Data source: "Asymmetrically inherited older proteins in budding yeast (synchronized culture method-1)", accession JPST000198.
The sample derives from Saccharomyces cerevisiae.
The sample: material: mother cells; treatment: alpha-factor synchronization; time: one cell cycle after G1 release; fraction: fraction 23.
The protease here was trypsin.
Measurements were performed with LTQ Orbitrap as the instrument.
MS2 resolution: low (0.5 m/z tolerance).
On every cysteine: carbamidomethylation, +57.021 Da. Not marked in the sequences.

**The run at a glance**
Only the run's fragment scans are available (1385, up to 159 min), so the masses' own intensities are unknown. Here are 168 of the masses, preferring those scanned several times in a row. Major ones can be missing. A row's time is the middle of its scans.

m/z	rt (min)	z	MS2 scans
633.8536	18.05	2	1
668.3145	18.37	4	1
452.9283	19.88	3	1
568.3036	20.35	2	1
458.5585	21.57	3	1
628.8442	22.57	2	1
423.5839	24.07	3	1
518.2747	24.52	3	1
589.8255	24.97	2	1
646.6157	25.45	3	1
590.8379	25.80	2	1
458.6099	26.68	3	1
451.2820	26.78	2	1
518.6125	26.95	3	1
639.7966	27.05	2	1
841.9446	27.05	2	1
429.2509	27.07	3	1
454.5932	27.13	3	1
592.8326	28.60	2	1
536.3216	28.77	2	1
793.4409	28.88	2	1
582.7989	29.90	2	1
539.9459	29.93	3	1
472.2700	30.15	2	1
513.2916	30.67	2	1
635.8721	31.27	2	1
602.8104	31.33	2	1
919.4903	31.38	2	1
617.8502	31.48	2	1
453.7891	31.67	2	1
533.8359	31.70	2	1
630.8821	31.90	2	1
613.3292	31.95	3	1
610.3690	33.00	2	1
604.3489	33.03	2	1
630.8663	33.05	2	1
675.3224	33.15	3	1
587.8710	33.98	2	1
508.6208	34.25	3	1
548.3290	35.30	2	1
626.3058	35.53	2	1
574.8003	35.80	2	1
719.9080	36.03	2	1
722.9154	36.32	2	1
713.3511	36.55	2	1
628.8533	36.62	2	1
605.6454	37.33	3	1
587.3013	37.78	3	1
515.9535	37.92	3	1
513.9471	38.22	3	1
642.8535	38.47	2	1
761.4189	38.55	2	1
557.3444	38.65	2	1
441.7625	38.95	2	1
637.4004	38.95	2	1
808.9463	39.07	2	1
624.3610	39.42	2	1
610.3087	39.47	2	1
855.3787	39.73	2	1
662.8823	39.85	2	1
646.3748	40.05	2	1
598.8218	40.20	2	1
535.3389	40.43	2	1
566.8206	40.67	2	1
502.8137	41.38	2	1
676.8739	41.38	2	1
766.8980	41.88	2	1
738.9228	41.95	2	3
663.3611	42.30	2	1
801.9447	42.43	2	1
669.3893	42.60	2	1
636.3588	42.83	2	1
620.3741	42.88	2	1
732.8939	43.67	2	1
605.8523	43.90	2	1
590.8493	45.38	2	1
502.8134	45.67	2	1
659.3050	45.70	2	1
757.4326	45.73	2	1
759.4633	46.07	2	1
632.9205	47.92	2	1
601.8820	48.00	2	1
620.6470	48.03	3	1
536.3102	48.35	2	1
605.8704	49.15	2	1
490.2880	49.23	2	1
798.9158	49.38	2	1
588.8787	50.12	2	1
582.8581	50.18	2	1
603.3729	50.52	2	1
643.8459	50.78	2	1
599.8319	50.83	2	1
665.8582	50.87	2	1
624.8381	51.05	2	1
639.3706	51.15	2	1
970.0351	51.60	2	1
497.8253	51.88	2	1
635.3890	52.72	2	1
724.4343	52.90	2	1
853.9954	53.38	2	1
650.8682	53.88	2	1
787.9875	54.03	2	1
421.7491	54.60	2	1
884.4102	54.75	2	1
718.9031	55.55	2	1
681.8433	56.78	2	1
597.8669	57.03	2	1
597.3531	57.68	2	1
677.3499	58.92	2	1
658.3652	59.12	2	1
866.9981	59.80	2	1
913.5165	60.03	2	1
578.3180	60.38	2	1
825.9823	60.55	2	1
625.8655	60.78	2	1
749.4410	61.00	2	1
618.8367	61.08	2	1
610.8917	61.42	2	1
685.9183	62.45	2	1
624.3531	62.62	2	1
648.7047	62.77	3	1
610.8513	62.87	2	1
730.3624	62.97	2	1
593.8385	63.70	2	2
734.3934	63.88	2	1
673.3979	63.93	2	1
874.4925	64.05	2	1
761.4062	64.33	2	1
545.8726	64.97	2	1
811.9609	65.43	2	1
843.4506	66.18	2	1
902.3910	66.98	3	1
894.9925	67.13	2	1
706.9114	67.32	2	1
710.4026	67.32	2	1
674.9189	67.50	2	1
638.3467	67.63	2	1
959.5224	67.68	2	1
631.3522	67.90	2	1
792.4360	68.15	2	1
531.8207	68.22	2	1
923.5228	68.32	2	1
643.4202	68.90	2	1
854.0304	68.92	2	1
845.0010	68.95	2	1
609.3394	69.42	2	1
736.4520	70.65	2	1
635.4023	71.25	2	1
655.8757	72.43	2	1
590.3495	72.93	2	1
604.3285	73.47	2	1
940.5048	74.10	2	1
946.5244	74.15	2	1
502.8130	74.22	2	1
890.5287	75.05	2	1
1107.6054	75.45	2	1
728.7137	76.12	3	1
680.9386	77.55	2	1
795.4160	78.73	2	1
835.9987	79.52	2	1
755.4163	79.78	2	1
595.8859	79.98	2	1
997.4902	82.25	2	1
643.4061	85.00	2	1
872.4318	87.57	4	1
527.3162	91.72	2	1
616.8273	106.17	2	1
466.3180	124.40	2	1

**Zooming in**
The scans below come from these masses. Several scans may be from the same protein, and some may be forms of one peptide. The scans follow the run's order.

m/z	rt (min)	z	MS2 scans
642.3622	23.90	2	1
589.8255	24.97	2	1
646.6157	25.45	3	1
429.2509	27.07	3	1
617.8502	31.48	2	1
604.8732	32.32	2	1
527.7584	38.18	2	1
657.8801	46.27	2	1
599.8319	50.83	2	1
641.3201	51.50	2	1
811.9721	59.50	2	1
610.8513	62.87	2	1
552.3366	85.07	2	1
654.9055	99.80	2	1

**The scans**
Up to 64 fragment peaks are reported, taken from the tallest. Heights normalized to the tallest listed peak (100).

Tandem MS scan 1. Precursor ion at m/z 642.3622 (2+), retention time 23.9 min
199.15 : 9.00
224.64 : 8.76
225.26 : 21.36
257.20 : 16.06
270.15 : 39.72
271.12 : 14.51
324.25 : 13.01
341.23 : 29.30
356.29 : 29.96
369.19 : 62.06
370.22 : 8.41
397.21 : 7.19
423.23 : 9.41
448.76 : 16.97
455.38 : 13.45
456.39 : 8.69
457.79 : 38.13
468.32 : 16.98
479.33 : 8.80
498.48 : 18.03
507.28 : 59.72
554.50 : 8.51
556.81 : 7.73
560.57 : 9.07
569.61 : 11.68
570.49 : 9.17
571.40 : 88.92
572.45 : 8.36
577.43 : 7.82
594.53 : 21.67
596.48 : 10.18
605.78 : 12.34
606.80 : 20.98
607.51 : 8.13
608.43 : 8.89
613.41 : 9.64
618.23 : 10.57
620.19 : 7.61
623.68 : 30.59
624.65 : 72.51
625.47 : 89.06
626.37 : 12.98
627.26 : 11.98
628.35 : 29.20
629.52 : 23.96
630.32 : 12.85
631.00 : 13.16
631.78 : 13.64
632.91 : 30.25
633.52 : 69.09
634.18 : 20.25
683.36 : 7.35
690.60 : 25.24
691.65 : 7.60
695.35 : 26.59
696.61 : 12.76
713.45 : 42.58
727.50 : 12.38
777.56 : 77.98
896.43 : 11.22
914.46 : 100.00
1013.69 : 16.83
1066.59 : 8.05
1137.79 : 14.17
Plausible peptides:
1) GNVVHSLPQQAK[Label:13C(6)] | secure, 99%
From: Eukaryotic translation initiation factor 2A (YGR054W, P53235)
Marked peaks: 457.79 (y8^2+), 479.33 (a5), 507.28 (b5), 556.81 (y10^2+), 594.53 (b6), 633.52 (p-H2O^2+), 690.60 (y6), 691.65 (y6 iso1), 777.56 (y7), 914.46 (y8), 1013.69 (y9)

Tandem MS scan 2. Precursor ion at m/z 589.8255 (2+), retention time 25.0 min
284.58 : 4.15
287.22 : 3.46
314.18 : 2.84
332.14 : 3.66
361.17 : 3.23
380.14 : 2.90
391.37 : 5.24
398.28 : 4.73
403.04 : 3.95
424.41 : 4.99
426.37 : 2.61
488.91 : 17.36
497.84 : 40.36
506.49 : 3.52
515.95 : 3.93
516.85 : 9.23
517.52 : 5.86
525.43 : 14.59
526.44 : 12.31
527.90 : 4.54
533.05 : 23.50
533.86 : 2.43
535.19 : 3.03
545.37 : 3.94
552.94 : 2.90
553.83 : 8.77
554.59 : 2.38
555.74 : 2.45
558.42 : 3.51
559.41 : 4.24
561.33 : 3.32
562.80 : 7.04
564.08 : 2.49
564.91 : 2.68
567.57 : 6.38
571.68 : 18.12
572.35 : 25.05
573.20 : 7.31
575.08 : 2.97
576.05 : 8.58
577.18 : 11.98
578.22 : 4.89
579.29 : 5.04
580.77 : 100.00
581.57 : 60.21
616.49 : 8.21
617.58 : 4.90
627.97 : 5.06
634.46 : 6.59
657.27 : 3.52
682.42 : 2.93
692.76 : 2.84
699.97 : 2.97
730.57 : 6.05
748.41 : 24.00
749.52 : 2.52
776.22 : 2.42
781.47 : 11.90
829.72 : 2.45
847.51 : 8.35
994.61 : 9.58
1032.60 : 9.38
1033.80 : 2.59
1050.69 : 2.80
Plausible peptides:
1) IAFVNHVGGHK | secure, 99%
From: Actin patches distal protein 1 (APD1, P38281)
Marked peaks: 314.18 (b3-H2O), 398.28 (y4), 497.84 (y9^2+), 516.85 (b10^2+), 545.37 (b5), 580.77 (p-H2O^2+), 634.46 (y6), 682.42 (b6), 748.41 (y7), 749.52 (y7 iso1), 781.47 (b7), 847.51 (y8), 994.61 (y9), 1032.60 (b10), 1033.80 (b10 iso1)

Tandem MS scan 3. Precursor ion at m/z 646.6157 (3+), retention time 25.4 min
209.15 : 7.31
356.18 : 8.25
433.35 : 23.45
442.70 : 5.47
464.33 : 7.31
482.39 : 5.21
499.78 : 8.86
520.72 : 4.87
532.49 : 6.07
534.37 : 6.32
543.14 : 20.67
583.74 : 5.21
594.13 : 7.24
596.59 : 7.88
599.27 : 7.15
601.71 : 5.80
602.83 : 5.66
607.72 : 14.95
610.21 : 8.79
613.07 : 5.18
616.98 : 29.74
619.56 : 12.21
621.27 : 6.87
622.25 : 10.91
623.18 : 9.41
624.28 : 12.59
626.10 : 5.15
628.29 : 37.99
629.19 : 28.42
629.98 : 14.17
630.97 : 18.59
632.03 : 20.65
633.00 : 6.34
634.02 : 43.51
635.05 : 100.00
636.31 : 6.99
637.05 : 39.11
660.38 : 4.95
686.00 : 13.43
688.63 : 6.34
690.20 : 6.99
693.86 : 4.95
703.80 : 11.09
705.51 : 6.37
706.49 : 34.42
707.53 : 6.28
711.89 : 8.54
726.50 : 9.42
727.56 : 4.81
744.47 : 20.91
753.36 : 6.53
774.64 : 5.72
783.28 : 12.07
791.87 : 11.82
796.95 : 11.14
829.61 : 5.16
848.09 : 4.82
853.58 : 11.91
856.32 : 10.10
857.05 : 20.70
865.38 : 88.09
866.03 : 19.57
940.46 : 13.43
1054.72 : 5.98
Plausible peptides:
1) AHFCGSSHNSFSSVSGNR | secure, 99%
From: Serine/threonine-protein kinase SKY1 (SKY1, Q03656)
Marked peaks: 209.15 (b2), 356.18 (b3), 433.35 (y4), 499.78 (b9^2+), 532.49 (y5), 534.37 (b10-H2O^2+), 543.14 (b10^2+), 596.59 (y11^2+), 616.98 (b11^2+), 619.56 (y6), 630.97 (y12-H2O^2+), 703.80 (b13^2+), 706.49 (y7), 707.53 (y7 iso1), 711.89 (y14^2+), 744.47 (b14-H2O^2+), 753.36 (b14^2+), 791.87 (y15^2+), 796.95 (b15^2+), 853.58 (y8), 865.38 (y16^2+), 940.46 (y9), 1054.72 (y10)

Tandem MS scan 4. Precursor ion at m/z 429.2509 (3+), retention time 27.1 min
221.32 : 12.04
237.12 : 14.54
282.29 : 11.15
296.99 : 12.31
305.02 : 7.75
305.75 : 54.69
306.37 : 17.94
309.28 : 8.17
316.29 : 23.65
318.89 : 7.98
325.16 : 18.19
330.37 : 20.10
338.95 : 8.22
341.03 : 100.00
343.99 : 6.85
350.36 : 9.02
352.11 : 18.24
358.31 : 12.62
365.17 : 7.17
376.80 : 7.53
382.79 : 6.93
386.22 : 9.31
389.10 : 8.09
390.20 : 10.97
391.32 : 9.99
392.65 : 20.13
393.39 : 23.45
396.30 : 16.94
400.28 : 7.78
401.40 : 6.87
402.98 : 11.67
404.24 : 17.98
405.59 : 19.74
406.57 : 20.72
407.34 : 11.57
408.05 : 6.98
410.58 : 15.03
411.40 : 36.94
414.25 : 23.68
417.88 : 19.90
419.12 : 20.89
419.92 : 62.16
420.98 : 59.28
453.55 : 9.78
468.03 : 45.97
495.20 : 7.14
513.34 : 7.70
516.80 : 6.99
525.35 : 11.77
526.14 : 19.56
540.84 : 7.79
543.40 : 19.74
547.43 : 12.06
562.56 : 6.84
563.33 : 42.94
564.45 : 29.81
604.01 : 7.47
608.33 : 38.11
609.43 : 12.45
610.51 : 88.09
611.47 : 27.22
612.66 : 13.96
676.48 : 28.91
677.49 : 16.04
Plausible peptides:
1) VHDPNIPLRPK | secure, 99%
From: E3 ubiquitin-protein ligase UBR1 (UBR1, P19812)
Marked peaks: 237.12 (b2), 282.29 (b5^2+), 305.75 (y5^2+), 338.95 (b6^2+), 352.11 (b3), 400.28 (y3), 468.03 (y8^2+), 513.34 (y4), 525.35 (y9^2+), 563.33 (b5), 610.51 (y5), 611.47 (y5 iso1), 676.48 (b6), 677.49 (b6 iso1)

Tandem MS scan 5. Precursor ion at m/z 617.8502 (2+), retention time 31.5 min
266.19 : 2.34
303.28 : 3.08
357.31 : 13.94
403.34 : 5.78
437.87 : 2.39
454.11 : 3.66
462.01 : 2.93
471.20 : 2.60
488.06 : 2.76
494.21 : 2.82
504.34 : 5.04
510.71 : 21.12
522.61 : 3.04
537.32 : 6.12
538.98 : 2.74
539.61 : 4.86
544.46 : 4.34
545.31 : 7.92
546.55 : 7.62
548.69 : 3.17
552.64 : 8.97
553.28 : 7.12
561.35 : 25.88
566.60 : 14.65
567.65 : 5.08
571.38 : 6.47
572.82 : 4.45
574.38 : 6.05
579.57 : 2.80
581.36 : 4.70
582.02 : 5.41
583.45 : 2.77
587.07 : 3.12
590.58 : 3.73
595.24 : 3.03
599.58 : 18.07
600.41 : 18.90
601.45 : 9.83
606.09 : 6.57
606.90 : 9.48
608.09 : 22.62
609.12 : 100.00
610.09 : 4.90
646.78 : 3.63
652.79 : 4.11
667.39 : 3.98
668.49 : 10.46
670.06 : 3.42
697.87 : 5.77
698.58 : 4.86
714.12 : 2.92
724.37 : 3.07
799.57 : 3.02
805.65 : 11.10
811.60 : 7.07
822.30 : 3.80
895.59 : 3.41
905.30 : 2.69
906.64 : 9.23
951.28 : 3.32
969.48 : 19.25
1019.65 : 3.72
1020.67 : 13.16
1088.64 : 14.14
Plausible peptides:
1) ITNTHMTGILK[Label:13C(6)] | secure, 99%
From: Transcription initiation factor IIE subunit beta (TFA2, P36145)
Marked peaks: 266.19 (y2), 537.32 (y5), 552.64 (y10-H2O^2+), 561.35 (y10^2+), 609.12 (p-H2O^2+), 668.49 (y6), 698.58 (b6), 799.57 (b7), 805.65 (y7), 906.64 (y8), 969.48 (b9), 1020.67 (y9)

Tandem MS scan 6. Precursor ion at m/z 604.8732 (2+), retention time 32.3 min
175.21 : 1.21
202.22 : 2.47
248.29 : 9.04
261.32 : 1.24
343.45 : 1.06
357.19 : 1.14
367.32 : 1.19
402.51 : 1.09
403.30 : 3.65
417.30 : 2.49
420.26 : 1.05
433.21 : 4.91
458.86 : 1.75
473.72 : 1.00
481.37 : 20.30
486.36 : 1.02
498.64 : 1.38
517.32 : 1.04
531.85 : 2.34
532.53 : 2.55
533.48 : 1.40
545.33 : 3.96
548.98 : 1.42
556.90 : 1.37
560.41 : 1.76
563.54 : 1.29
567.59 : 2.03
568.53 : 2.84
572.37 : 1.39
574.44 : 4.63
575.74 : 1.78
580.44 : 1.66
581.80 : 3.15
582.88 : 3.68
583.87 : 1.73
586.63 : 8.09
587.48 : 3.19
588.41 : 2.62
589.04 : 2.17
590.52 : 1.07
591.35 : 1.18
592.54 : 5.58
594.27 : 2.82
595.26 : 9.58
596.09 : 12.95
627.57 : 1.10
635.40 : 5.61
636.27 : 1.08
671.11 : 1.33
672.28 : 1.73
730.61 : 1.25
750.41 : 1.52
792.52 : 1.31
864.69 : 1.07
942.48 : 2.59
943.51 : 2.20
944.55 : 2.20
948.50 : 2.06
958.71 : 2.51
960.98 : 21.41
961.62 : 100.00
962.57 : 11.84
Plausible peptides:
1) LK[Label:13C(6)]PNDLVGVNK[Label:13C(6)] | secure, 99%
From: 26S proteasome regulatory subunit 6A (RPT5, P33297)
Marked peaks: 248.29 (b2), 481.37 (y9^2+), 574.44 (b5), 596.09 (p-H2O^2+), 635.40 (y6), 636.27 (y6 iso1), 961.62 (y9), 962.57 (y9 iso1)

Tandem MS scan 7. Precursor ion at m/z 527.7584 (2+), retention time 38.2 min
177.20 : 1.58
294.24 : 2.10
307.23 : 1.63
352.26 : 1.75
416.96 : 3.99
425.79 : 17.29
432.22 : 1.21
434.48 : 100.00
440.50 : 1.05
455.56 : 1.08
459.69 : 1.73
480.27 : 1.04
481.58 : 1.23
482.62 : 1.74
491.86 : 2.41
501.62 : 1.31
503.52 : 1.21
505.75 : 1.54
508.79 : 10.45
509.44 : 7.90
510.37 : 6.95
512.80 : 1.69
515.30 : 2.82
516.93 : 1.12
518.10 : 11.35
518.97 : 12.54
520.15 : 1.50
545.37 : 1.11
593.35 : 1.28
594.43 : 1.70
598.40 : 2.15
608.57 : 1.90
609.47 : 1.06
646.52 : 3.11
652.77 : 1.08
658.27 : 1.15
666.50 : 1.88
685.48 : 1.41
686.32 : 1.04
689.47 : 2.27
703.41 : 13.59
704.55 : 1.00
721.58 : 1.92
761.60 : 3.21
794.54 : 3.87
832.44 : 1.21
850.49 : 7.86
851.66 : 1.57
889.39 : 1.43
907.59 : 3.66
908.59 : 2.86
Plausible peptides:
1) GFFGTNHFK | secure, 99%
From: Uracil-DNA glycosylase (UNG1, P12887)
Marked peaks: 294.24 (y2), 416.96 (y7-H2O^2+), 425.79 (y7^2+), 510.37 (b5), 518.97 (p-H2O^2+), 646.52 (y5), 703.41 (y6), 704.55 (y6 iso1), 761.60 (b7), 850.49 (y7), 851.66 (y7 iso1)

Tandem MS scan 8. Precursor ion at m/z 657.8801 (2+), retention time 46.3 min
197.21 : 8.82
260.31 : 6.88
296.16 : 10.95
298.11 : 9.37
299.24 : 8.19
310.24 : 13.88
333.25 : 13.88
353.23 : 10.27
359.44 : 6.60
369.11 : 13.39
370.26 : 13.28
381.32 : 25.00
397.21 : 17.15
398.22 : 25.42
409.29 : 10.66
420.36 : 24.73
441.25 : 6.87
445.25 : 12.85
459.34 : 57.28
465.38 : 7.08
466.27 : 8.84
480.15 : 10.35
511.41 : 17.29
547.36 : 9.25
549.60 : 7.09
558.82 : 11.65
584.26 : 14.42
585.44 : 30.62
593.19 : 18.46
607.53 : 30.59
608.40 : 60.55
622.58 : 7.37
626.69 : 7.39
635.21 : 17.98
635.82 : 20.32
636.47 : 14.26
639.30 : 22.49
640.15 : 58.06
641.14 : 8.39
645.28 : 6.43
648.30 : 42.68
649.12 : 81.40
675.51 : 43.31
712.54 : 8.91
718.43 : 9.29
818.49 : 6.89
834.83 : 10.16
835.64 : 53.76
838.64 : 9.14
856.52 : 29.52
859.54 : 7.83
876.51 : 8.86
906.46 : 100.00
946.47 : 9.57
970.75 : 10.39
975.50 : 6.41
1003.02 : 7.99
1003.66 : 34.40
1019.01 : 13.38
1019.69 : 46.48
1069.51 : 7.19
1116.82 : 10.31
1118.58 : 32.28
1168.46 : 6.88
Plausible peptides:
1) VPVIACPLPSQK[Label:13C(6)] | secure, 99%
From: Cullin-3 (CUL3, P53202)
Marked peaks: 197.21 (b2), 296.16 (b3), 381.32 (a4), 409.29 (b4), 465.38 (y4), 480.15 (b5), 608.40 (y11^2+), 622.58 (b6-H2O), 640.15 (b6), 641.14 (b6 iso1), 649.12 (p-H2O^2+), 675.51 (y6), 818.49 (y7-NH3), 835.64 (y7), 906.46 (y8), 1019.69 (y9), 1118.58 (y10)

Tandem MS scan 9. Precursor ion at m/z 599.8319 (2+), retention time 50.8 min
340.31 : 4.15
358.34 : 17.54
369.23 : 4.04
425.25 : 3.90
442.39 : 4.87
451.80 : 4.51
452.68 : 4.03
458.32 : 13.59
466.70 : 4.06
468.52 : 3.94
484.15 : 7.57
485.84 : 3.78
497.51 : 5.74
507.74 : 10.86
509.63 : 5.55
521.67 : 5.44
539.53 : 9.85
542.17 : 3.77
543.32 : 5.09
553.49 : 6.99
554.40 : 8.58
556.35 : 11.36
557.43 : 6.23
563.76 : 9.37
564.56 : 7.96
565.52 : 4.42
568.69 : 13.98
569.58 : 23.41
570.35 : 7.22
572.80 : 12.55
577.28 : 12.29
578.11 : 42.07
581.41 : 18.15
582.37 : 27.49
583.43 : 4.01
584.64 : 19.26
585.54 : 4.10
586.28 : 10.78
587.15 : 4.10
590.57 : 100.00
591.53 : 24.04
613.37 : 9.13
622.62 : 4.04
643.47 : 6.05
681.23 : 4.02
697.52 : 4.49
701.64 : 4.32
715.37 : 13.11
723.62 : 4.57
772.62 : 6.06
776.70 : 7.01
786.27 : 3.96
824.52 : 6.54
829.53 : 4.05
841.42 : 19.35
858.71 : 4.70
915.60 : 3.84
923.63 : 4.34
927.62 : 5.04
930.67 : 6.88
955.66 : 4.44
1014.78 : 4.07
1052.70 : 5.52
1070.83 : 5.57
Plausible peptides:
1) AINANPFLPNK | secure, 99%
From: Large ribosomal subunit protein mL59 (MRPL25, P23369)
Marked peaks: 358.34 (y3 or y6^2+), 484.15 (b5), 507.74 (y9^2+), 581.41 (b6), 590.57 (p-H2O^2+), 715.37 (y6), 824.52 (b8-NH3), 829.53 (y7), 841.42 (b8), 1052.70 (b10)

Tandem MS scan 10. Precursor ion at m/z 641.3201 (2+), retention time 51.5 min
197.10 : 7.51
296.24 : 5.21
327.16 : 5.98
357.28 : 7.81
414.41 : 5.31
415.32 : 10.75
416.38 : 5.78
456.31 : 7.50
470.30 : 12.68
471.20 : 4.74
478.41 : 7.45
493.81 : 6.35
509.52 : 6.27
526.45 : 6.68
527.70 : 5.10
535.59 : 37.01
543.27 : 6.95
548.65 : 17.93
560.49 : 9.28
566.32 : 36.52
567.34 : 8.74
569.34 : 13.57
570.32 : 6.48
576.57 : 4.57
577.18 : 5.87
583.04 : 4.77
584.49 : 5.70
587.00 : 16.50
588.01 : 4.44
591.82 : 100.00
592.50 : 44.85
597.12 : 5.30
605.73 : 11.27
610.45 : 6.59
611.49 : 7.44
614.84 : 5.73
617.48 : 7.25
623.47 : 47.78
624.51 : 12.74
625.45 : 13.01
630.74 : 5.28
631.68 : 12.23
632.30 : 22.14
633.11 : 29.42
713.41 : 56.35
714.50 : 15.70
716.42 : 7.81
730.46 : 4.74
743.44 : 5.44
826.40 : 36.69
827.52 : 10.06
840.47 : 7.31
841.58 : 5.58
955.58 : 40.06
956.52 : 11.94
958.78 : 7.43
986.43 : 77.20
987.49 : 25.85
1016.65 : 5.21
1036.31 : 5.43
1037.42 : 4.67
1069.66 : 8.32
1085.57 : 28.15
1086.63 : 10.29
Plausible peptides:
1) VPVCIFGCTTK | secure, 99%
From: Origin recognition complex subunit 4 (ORC4, P54791)
Marked peaks: 197.10 (b2), 296.24 (b3), 357.28 (y6^2+), 456.31 (b4), 493.81 (y8^2+), 543.27 (y9^2+), 566.32 (y5), 567.34 (y5 iso1), 569.34 (b5), 570.32 (b5 iso1), 591.82 (y10^2+), 632.30 (p-H2O^2+), 633.11 (p-NH3^2+), 713.41 (y6), 714.50 (y6 iso1), 716.42 (b6), 826.40 (y7), 827.52 (y7 iso1), 986.43 (y8), 987.49 (y8 iso1), 1016.65 (b9-H2O), 1085.57 (y9), 1086.63 (y9 iso1)

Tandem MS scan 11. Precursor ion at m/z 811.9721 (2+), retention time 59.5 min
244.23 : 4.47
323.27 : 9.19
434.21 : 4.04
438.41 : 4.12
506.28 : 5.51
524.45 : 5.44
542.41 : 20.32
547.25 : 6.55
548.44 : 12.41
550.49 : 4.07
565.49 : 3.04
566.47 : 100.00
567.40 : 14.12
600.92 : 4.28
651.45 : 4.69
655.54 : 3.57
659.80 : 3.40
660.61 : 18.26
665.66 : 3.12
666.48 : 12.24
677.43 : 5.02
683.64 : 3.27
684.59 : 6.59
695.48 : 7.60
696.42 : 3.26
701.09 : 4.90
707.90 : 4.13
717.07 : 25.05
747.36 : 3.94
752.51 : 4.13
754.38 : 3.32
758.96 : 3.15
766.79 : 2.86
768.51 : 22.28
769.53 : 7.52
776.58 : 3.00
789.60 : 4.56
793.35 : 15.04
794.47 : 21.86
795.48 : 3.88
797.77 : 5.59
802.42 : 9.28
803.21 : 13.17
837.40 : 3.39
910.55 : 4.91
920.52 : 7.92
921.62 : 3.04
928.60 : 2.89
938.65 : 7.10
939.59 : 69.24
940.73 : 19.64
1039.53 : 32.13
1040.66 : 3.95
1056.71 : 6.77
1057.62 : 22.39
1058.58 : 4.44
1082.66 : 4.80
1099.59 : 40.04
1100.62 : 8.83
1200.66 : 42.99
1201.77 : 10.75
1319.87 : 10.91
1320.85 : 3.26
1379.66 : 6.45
Plausible peptides:
1) NPEIFQRVGIKPPK | uncertain, 45%
2) TTVTKTRSSILTASR as its M+1 isotope | outside chance, 10%
3) something else | uncertain, 45%
More than one peptide fits the precursor and some of the fragments.
From: 26S proteasome subunit RPT4 (RPT4, P53549), if the peptide is right
Marked peaks (best match): 244.23 (y2), 323.27 (b3-H2O or y3-H2O), 565.49 (y5-NH3), 803.21 (p-H2O^2+), 1379.66 (b12)

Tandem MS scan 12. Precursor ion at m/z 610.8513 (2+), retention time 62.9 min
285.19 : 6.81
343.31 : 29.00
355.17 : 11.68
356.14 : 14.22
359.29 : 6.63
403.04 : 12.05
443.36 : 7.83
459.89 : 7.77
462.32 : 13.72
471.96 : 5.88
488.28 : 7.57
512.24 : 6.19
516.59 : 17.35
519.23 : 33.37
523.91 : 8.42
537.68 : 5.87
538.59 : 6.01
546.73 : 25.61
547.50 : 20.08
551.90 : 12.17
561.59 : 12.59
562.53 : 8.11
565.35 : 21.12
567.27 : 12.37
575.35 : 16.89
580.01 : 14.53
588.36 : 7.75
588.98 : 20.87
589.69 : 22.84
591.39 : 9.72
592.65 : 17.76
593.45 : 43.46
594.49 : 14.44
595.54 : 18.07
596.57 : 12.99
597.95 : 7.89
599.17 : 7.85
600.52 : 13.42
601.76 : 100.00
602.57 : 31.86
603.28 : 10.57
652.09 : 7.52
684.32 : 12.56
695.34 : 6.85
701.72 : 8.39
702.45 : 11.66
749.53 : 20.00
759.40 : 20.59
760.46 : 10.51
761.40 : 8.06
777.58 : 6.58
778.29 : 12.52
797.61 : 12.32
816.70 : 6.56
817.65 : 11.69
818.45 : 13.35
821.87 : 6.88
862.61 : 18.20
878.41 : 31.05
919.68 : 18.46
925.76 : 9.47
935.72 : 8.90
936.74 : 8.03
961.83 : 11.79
Plausible peptides:
1) VCVIMVGLPAR[Label:13C(6)] | secure, 99%
From: Fructose-2,6-bisphosphatase (FBP26, P32604)
Marked peaks: 359.29 (b3), 462.32 (y4), 519.23 (y5), 561.59 (y10^2+), 601.76 (p-H2O^2+), 603.28 (b5), 684.32 (b6-H2O), 702.45 (b6), 749.53 (y7), 759.40 (b7), 760.46 (b7 iso1), 862.61 (y8)

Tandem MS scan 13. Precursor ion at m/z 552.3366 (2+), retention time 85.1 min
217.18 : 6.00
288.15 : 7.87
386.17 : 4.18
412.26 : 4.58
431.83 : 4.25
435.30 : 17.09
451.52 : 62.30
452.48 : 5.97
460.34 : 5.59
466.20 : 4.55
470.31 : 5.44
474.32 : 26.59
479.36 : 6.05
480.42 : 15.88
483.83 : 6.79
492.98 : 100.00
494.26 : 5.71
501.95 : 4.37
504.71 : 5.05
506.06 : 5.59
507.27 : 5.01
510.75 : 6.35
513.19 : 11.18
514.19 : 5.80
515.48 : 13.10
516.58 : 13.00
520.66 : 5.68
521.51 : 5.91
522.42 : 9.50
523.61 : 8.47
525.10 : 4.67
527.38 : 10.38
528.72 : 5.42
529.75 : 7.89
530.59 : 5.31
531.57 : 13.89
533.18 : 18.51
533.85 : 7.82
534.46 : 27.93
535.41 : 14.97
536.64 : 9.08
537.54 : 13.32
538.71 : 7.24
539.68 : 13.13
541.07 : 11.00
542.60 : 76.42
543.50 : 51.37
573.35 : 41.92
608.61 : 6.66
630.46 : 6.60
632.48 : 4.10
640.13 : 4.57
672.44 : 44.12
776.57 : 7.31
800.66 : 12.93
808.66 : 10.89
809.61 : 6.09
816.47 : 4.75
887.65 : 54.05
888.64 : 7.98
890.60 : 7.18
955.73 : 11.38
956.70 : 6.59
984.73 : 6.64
Plausible peptides: unknown

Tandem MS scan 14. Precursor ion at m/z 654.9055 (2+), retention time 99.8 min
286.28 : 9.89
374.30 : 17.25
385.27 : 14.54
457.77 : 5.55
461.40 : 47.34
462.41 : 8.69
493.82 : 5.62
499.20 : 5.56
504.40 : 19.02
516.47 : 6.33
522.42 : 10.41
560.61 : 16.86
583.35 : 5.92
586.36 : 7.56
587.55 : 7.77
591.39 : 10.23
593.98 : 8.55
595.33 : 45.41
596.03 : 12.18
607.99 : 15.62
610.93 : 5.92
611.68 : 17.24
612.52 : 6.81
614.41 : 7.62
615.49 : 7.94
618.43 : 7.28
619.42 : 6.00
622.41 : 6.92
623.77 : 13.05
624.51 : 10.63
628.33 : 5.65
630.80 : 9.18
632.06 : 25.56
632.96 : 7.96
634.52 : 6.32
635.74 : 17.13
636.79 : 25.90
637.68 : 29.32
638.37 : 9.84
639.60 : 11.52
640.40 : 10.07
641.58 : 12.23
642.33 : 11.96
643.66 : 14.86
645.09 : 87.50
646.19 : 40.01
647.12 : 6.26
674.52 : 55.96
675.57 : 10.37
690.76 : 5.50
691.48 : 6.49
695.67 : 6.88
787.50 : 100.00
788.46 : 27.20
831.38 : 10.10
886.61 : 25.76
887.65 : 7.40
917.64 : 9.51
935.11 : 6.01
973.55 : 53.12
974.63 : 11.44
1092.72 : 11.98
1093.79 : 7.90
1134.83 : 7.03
Plausible peptides:
1) RIKYLILDFK | favoured, 80%
2) something else | outside chance, 20%
From: Vacuolar basic amino acid transporter VSB1 (VSB1, P53273), if the peptide is right
Marked peaks: 504.40 (y4-H2O), 522.42 (y4), 618.43 (y5-NH3), 674.52 (b5), 675.57 (b5 iso1), 787.50 (b6), 788.46 (b6 iso1)

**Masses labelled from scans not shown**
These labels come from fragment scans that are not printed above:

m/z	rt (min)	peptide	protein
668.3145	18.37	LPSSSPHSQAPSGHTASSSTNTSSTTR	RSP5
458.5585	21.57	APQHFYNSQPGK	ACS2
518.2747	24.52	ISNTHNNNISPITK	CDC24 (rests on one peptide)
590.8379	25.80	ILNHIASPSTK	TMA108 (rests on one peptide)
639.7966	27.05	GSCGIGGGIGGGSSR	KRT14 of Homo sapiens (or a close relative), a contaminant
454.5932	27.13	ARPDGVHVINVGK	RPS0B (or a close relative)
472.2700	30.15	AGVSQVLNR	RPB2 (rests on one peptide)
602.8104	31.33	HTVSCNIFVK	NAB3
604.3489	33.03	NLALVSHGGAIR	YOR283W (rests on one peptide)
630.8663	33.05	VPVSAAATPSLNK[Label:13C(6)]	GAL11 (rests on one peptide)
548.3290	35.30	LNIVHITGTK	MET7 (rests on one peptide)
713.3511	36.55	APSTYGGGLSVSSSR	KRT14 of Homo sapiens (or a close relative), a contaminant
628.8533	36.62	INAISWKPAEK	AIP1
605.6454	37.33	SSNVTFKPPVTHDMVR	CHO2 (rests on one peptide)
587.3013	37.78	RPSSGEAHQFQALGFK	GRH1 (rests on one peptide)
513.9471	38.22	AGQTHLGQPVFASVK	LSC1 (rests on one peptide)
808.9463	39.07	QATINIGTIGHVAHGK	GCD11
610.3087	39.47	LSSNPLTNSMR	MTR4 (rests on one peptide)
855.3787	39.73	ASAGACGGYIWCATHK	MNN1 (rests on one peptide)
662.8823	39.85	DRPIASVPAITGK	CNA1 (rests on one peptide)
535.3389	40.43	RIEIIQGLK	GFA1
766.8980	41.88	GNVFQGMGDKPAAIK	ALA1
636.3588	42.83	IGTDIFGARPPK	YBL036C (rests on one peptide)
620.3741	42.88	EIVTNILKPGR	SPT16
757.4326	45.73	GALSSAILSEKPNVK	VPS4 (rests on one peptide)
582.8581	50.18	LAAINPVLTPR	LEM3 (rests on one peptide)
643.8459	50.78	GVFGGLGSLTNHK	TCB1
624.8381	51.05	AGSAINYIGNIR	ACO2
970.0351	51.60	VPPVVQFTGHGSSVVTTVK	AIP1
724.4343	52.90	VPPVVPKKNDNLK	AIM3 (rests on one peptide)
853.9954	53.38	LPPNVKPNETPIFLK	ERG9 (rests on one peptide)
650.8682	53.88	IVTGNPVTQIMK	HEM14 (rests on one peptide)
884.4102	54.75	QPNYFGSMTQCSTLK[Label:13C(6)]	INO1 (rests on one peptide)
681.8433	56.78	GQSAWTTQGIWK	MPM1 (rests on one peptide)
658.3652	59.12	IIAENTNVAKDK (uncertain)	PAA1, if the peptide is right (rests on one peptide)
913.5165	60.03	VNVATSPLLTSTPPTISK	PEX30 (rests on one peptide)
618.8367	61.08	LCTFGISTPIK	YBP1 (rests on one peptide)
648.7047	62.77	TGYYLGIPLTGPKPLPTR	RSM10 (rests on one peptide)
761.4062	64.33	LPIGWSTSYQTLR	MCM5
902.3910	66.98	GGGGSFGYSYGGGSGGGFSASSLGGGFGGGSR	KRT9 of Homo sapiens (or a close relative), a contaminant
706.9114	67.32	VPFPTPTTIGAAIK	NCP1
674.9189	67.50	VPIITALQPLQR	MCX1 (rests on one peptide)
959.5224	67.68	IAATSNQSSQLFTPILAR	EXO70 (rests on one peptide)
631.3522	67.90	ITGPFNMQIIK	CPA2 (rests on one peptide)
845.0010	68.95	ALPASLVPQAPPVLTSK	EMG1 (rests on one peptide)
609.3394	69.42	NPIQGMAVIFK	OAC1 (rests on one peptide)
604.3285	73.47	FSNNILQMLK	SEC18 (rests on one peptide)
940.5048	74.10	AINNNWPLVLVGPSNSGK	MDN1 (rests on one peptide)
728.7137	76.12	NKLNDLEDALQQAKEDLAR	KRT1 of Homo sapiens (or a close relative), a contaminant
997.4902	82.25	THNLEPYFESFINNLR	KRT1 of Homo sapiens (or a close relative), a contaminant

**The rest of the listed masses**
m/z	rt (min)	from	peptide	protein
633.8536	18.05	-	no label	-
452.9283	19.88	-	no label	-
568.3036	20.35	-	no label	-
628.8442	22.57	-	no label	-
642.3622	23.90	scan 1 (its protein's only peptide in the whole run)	GNVVHSLPQQAK[Label:13C(6)]	YGR054W (rests on one peptide)
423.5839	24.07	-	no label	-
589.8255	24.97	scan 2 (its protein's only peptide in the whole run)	IAFVNHVGGHK	APD1 (rests on one peptide)
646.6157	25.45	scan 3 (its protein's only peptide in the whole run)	AHFCGSSHNSFSSVSGNR	SKY1 (rests on one peptide)
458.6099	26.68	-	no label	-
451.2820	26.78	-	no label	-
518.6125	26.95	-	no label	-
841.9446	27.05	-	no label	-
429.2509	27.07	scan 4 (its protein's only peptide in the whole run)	VHDPNIPLRPK	UBR1 (rests on one peptide)
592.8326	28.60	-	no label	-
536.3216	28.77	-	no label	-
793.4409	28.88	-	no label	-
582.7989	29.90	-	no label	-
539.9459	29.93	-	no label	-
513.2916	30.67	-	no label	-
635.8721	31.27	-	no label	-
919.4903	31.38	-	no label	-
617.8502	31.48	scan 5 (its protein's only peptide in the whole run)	ITNTHMTGILK[Label:13C(6)]	TFA2 (rests on one peptide)
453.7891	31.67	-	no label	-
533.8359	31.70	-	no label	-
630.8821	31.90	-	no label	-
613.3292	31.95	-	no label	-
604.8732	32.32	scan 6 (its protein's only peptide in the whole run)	LK[Label:13C(6)]PNDLVGVNK[Label:13C(6)]	RPT5 (rests on one peptide)
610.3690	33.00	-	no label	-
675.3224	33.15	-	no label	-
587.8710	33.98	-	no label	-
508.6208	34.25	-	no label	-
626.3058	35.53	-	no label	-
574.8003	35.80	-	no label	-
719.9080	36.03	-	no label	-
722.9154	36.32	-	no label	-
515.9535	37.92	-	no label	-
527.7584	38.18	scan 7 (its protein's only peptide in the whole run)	GFFGTNHFK	UNG1 (rests on one peptide)
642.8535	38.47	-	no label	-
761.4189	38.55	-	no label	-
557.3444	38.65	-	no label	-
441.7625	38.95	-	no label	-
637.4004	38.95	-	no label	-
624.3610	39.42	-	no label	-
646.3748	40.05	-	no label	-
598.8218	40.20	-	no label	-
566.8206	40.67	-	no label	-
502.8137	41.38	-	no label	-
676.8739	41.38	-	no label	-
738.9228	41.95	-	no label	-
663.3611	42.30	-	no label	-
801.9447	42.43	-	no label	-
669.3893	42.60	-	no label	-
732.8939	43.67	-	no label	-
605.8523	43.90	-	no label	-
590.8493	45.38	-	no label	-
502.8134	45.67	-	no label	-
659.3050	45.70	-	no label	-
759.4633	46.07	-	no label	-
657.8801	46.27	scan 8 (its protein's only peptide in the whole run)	VPVIACPLPSQK[Label:13C(6)]	CUL3 (rests on one peptide)
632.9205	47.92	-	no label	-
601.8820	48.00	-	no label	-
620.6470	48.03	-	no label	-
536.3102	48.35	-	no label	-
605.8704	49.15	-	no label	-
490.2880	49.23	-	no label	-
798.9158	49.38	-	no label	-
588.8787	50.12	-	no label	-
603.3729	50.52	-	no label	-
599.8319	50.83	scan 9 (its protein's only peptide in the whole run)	AINANPFLPNK	MRPL25 (rests on one peptide)
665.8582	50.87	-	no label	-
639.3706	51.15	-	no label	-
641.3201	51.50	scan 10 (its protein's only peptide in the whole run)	VPVCIFGCTTK	ORC4 (rests on one peptide)
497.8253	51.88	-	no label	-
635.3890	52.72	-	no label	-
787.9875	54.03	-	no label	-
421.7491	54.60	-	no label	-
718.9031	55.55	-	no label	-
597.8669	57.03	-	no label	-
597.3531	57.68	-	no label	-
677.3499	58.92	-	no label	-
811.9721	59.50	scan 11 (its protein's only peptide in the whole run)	NPEIFQRVGIKPPK (only a guess)	RPT4, if the peptide is right (rests on one peptide)
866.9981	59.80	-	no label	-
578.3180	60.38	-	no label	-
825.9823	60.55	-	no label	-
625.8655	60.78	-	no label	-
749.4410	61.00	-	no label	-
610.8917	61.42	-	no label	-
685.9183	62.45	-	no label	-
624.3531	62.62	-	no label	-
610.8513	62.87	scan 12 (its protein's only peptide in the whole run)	VCVIMVGLPAR[Label:13C(6)]	FBP26 (rests on one peptide)
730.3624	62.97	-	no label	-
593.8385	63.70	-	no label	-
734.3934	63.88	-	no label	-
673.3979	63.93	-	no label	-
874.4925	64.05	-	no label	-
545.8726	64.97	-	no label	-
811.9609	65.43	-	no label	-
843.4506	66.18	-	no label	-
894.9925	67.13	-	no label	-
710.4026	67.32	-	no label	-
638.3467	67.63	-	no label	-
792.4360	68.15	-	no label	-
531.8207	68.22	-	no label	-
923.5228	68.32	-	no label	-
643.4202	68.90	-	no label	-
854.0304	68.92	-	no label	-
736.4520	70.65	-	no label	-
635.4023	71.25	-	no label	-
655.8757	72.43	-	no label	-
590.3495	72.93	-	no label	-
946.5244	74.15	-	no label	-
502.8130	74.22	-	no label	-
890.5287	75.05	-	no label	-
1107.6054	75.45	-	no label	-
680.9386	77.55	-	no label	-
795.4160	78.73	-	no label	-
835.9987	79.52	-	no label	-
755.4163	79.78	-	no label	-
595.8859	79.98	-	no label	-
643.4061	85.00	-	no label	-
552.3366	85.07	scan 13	no label	-
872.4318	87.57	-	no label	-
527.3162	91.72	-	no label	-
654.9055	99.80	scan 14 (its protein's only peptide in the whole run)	RIKYLILDFK (uncertain)	VSB1, if the peptide is right (rests on one peptide)
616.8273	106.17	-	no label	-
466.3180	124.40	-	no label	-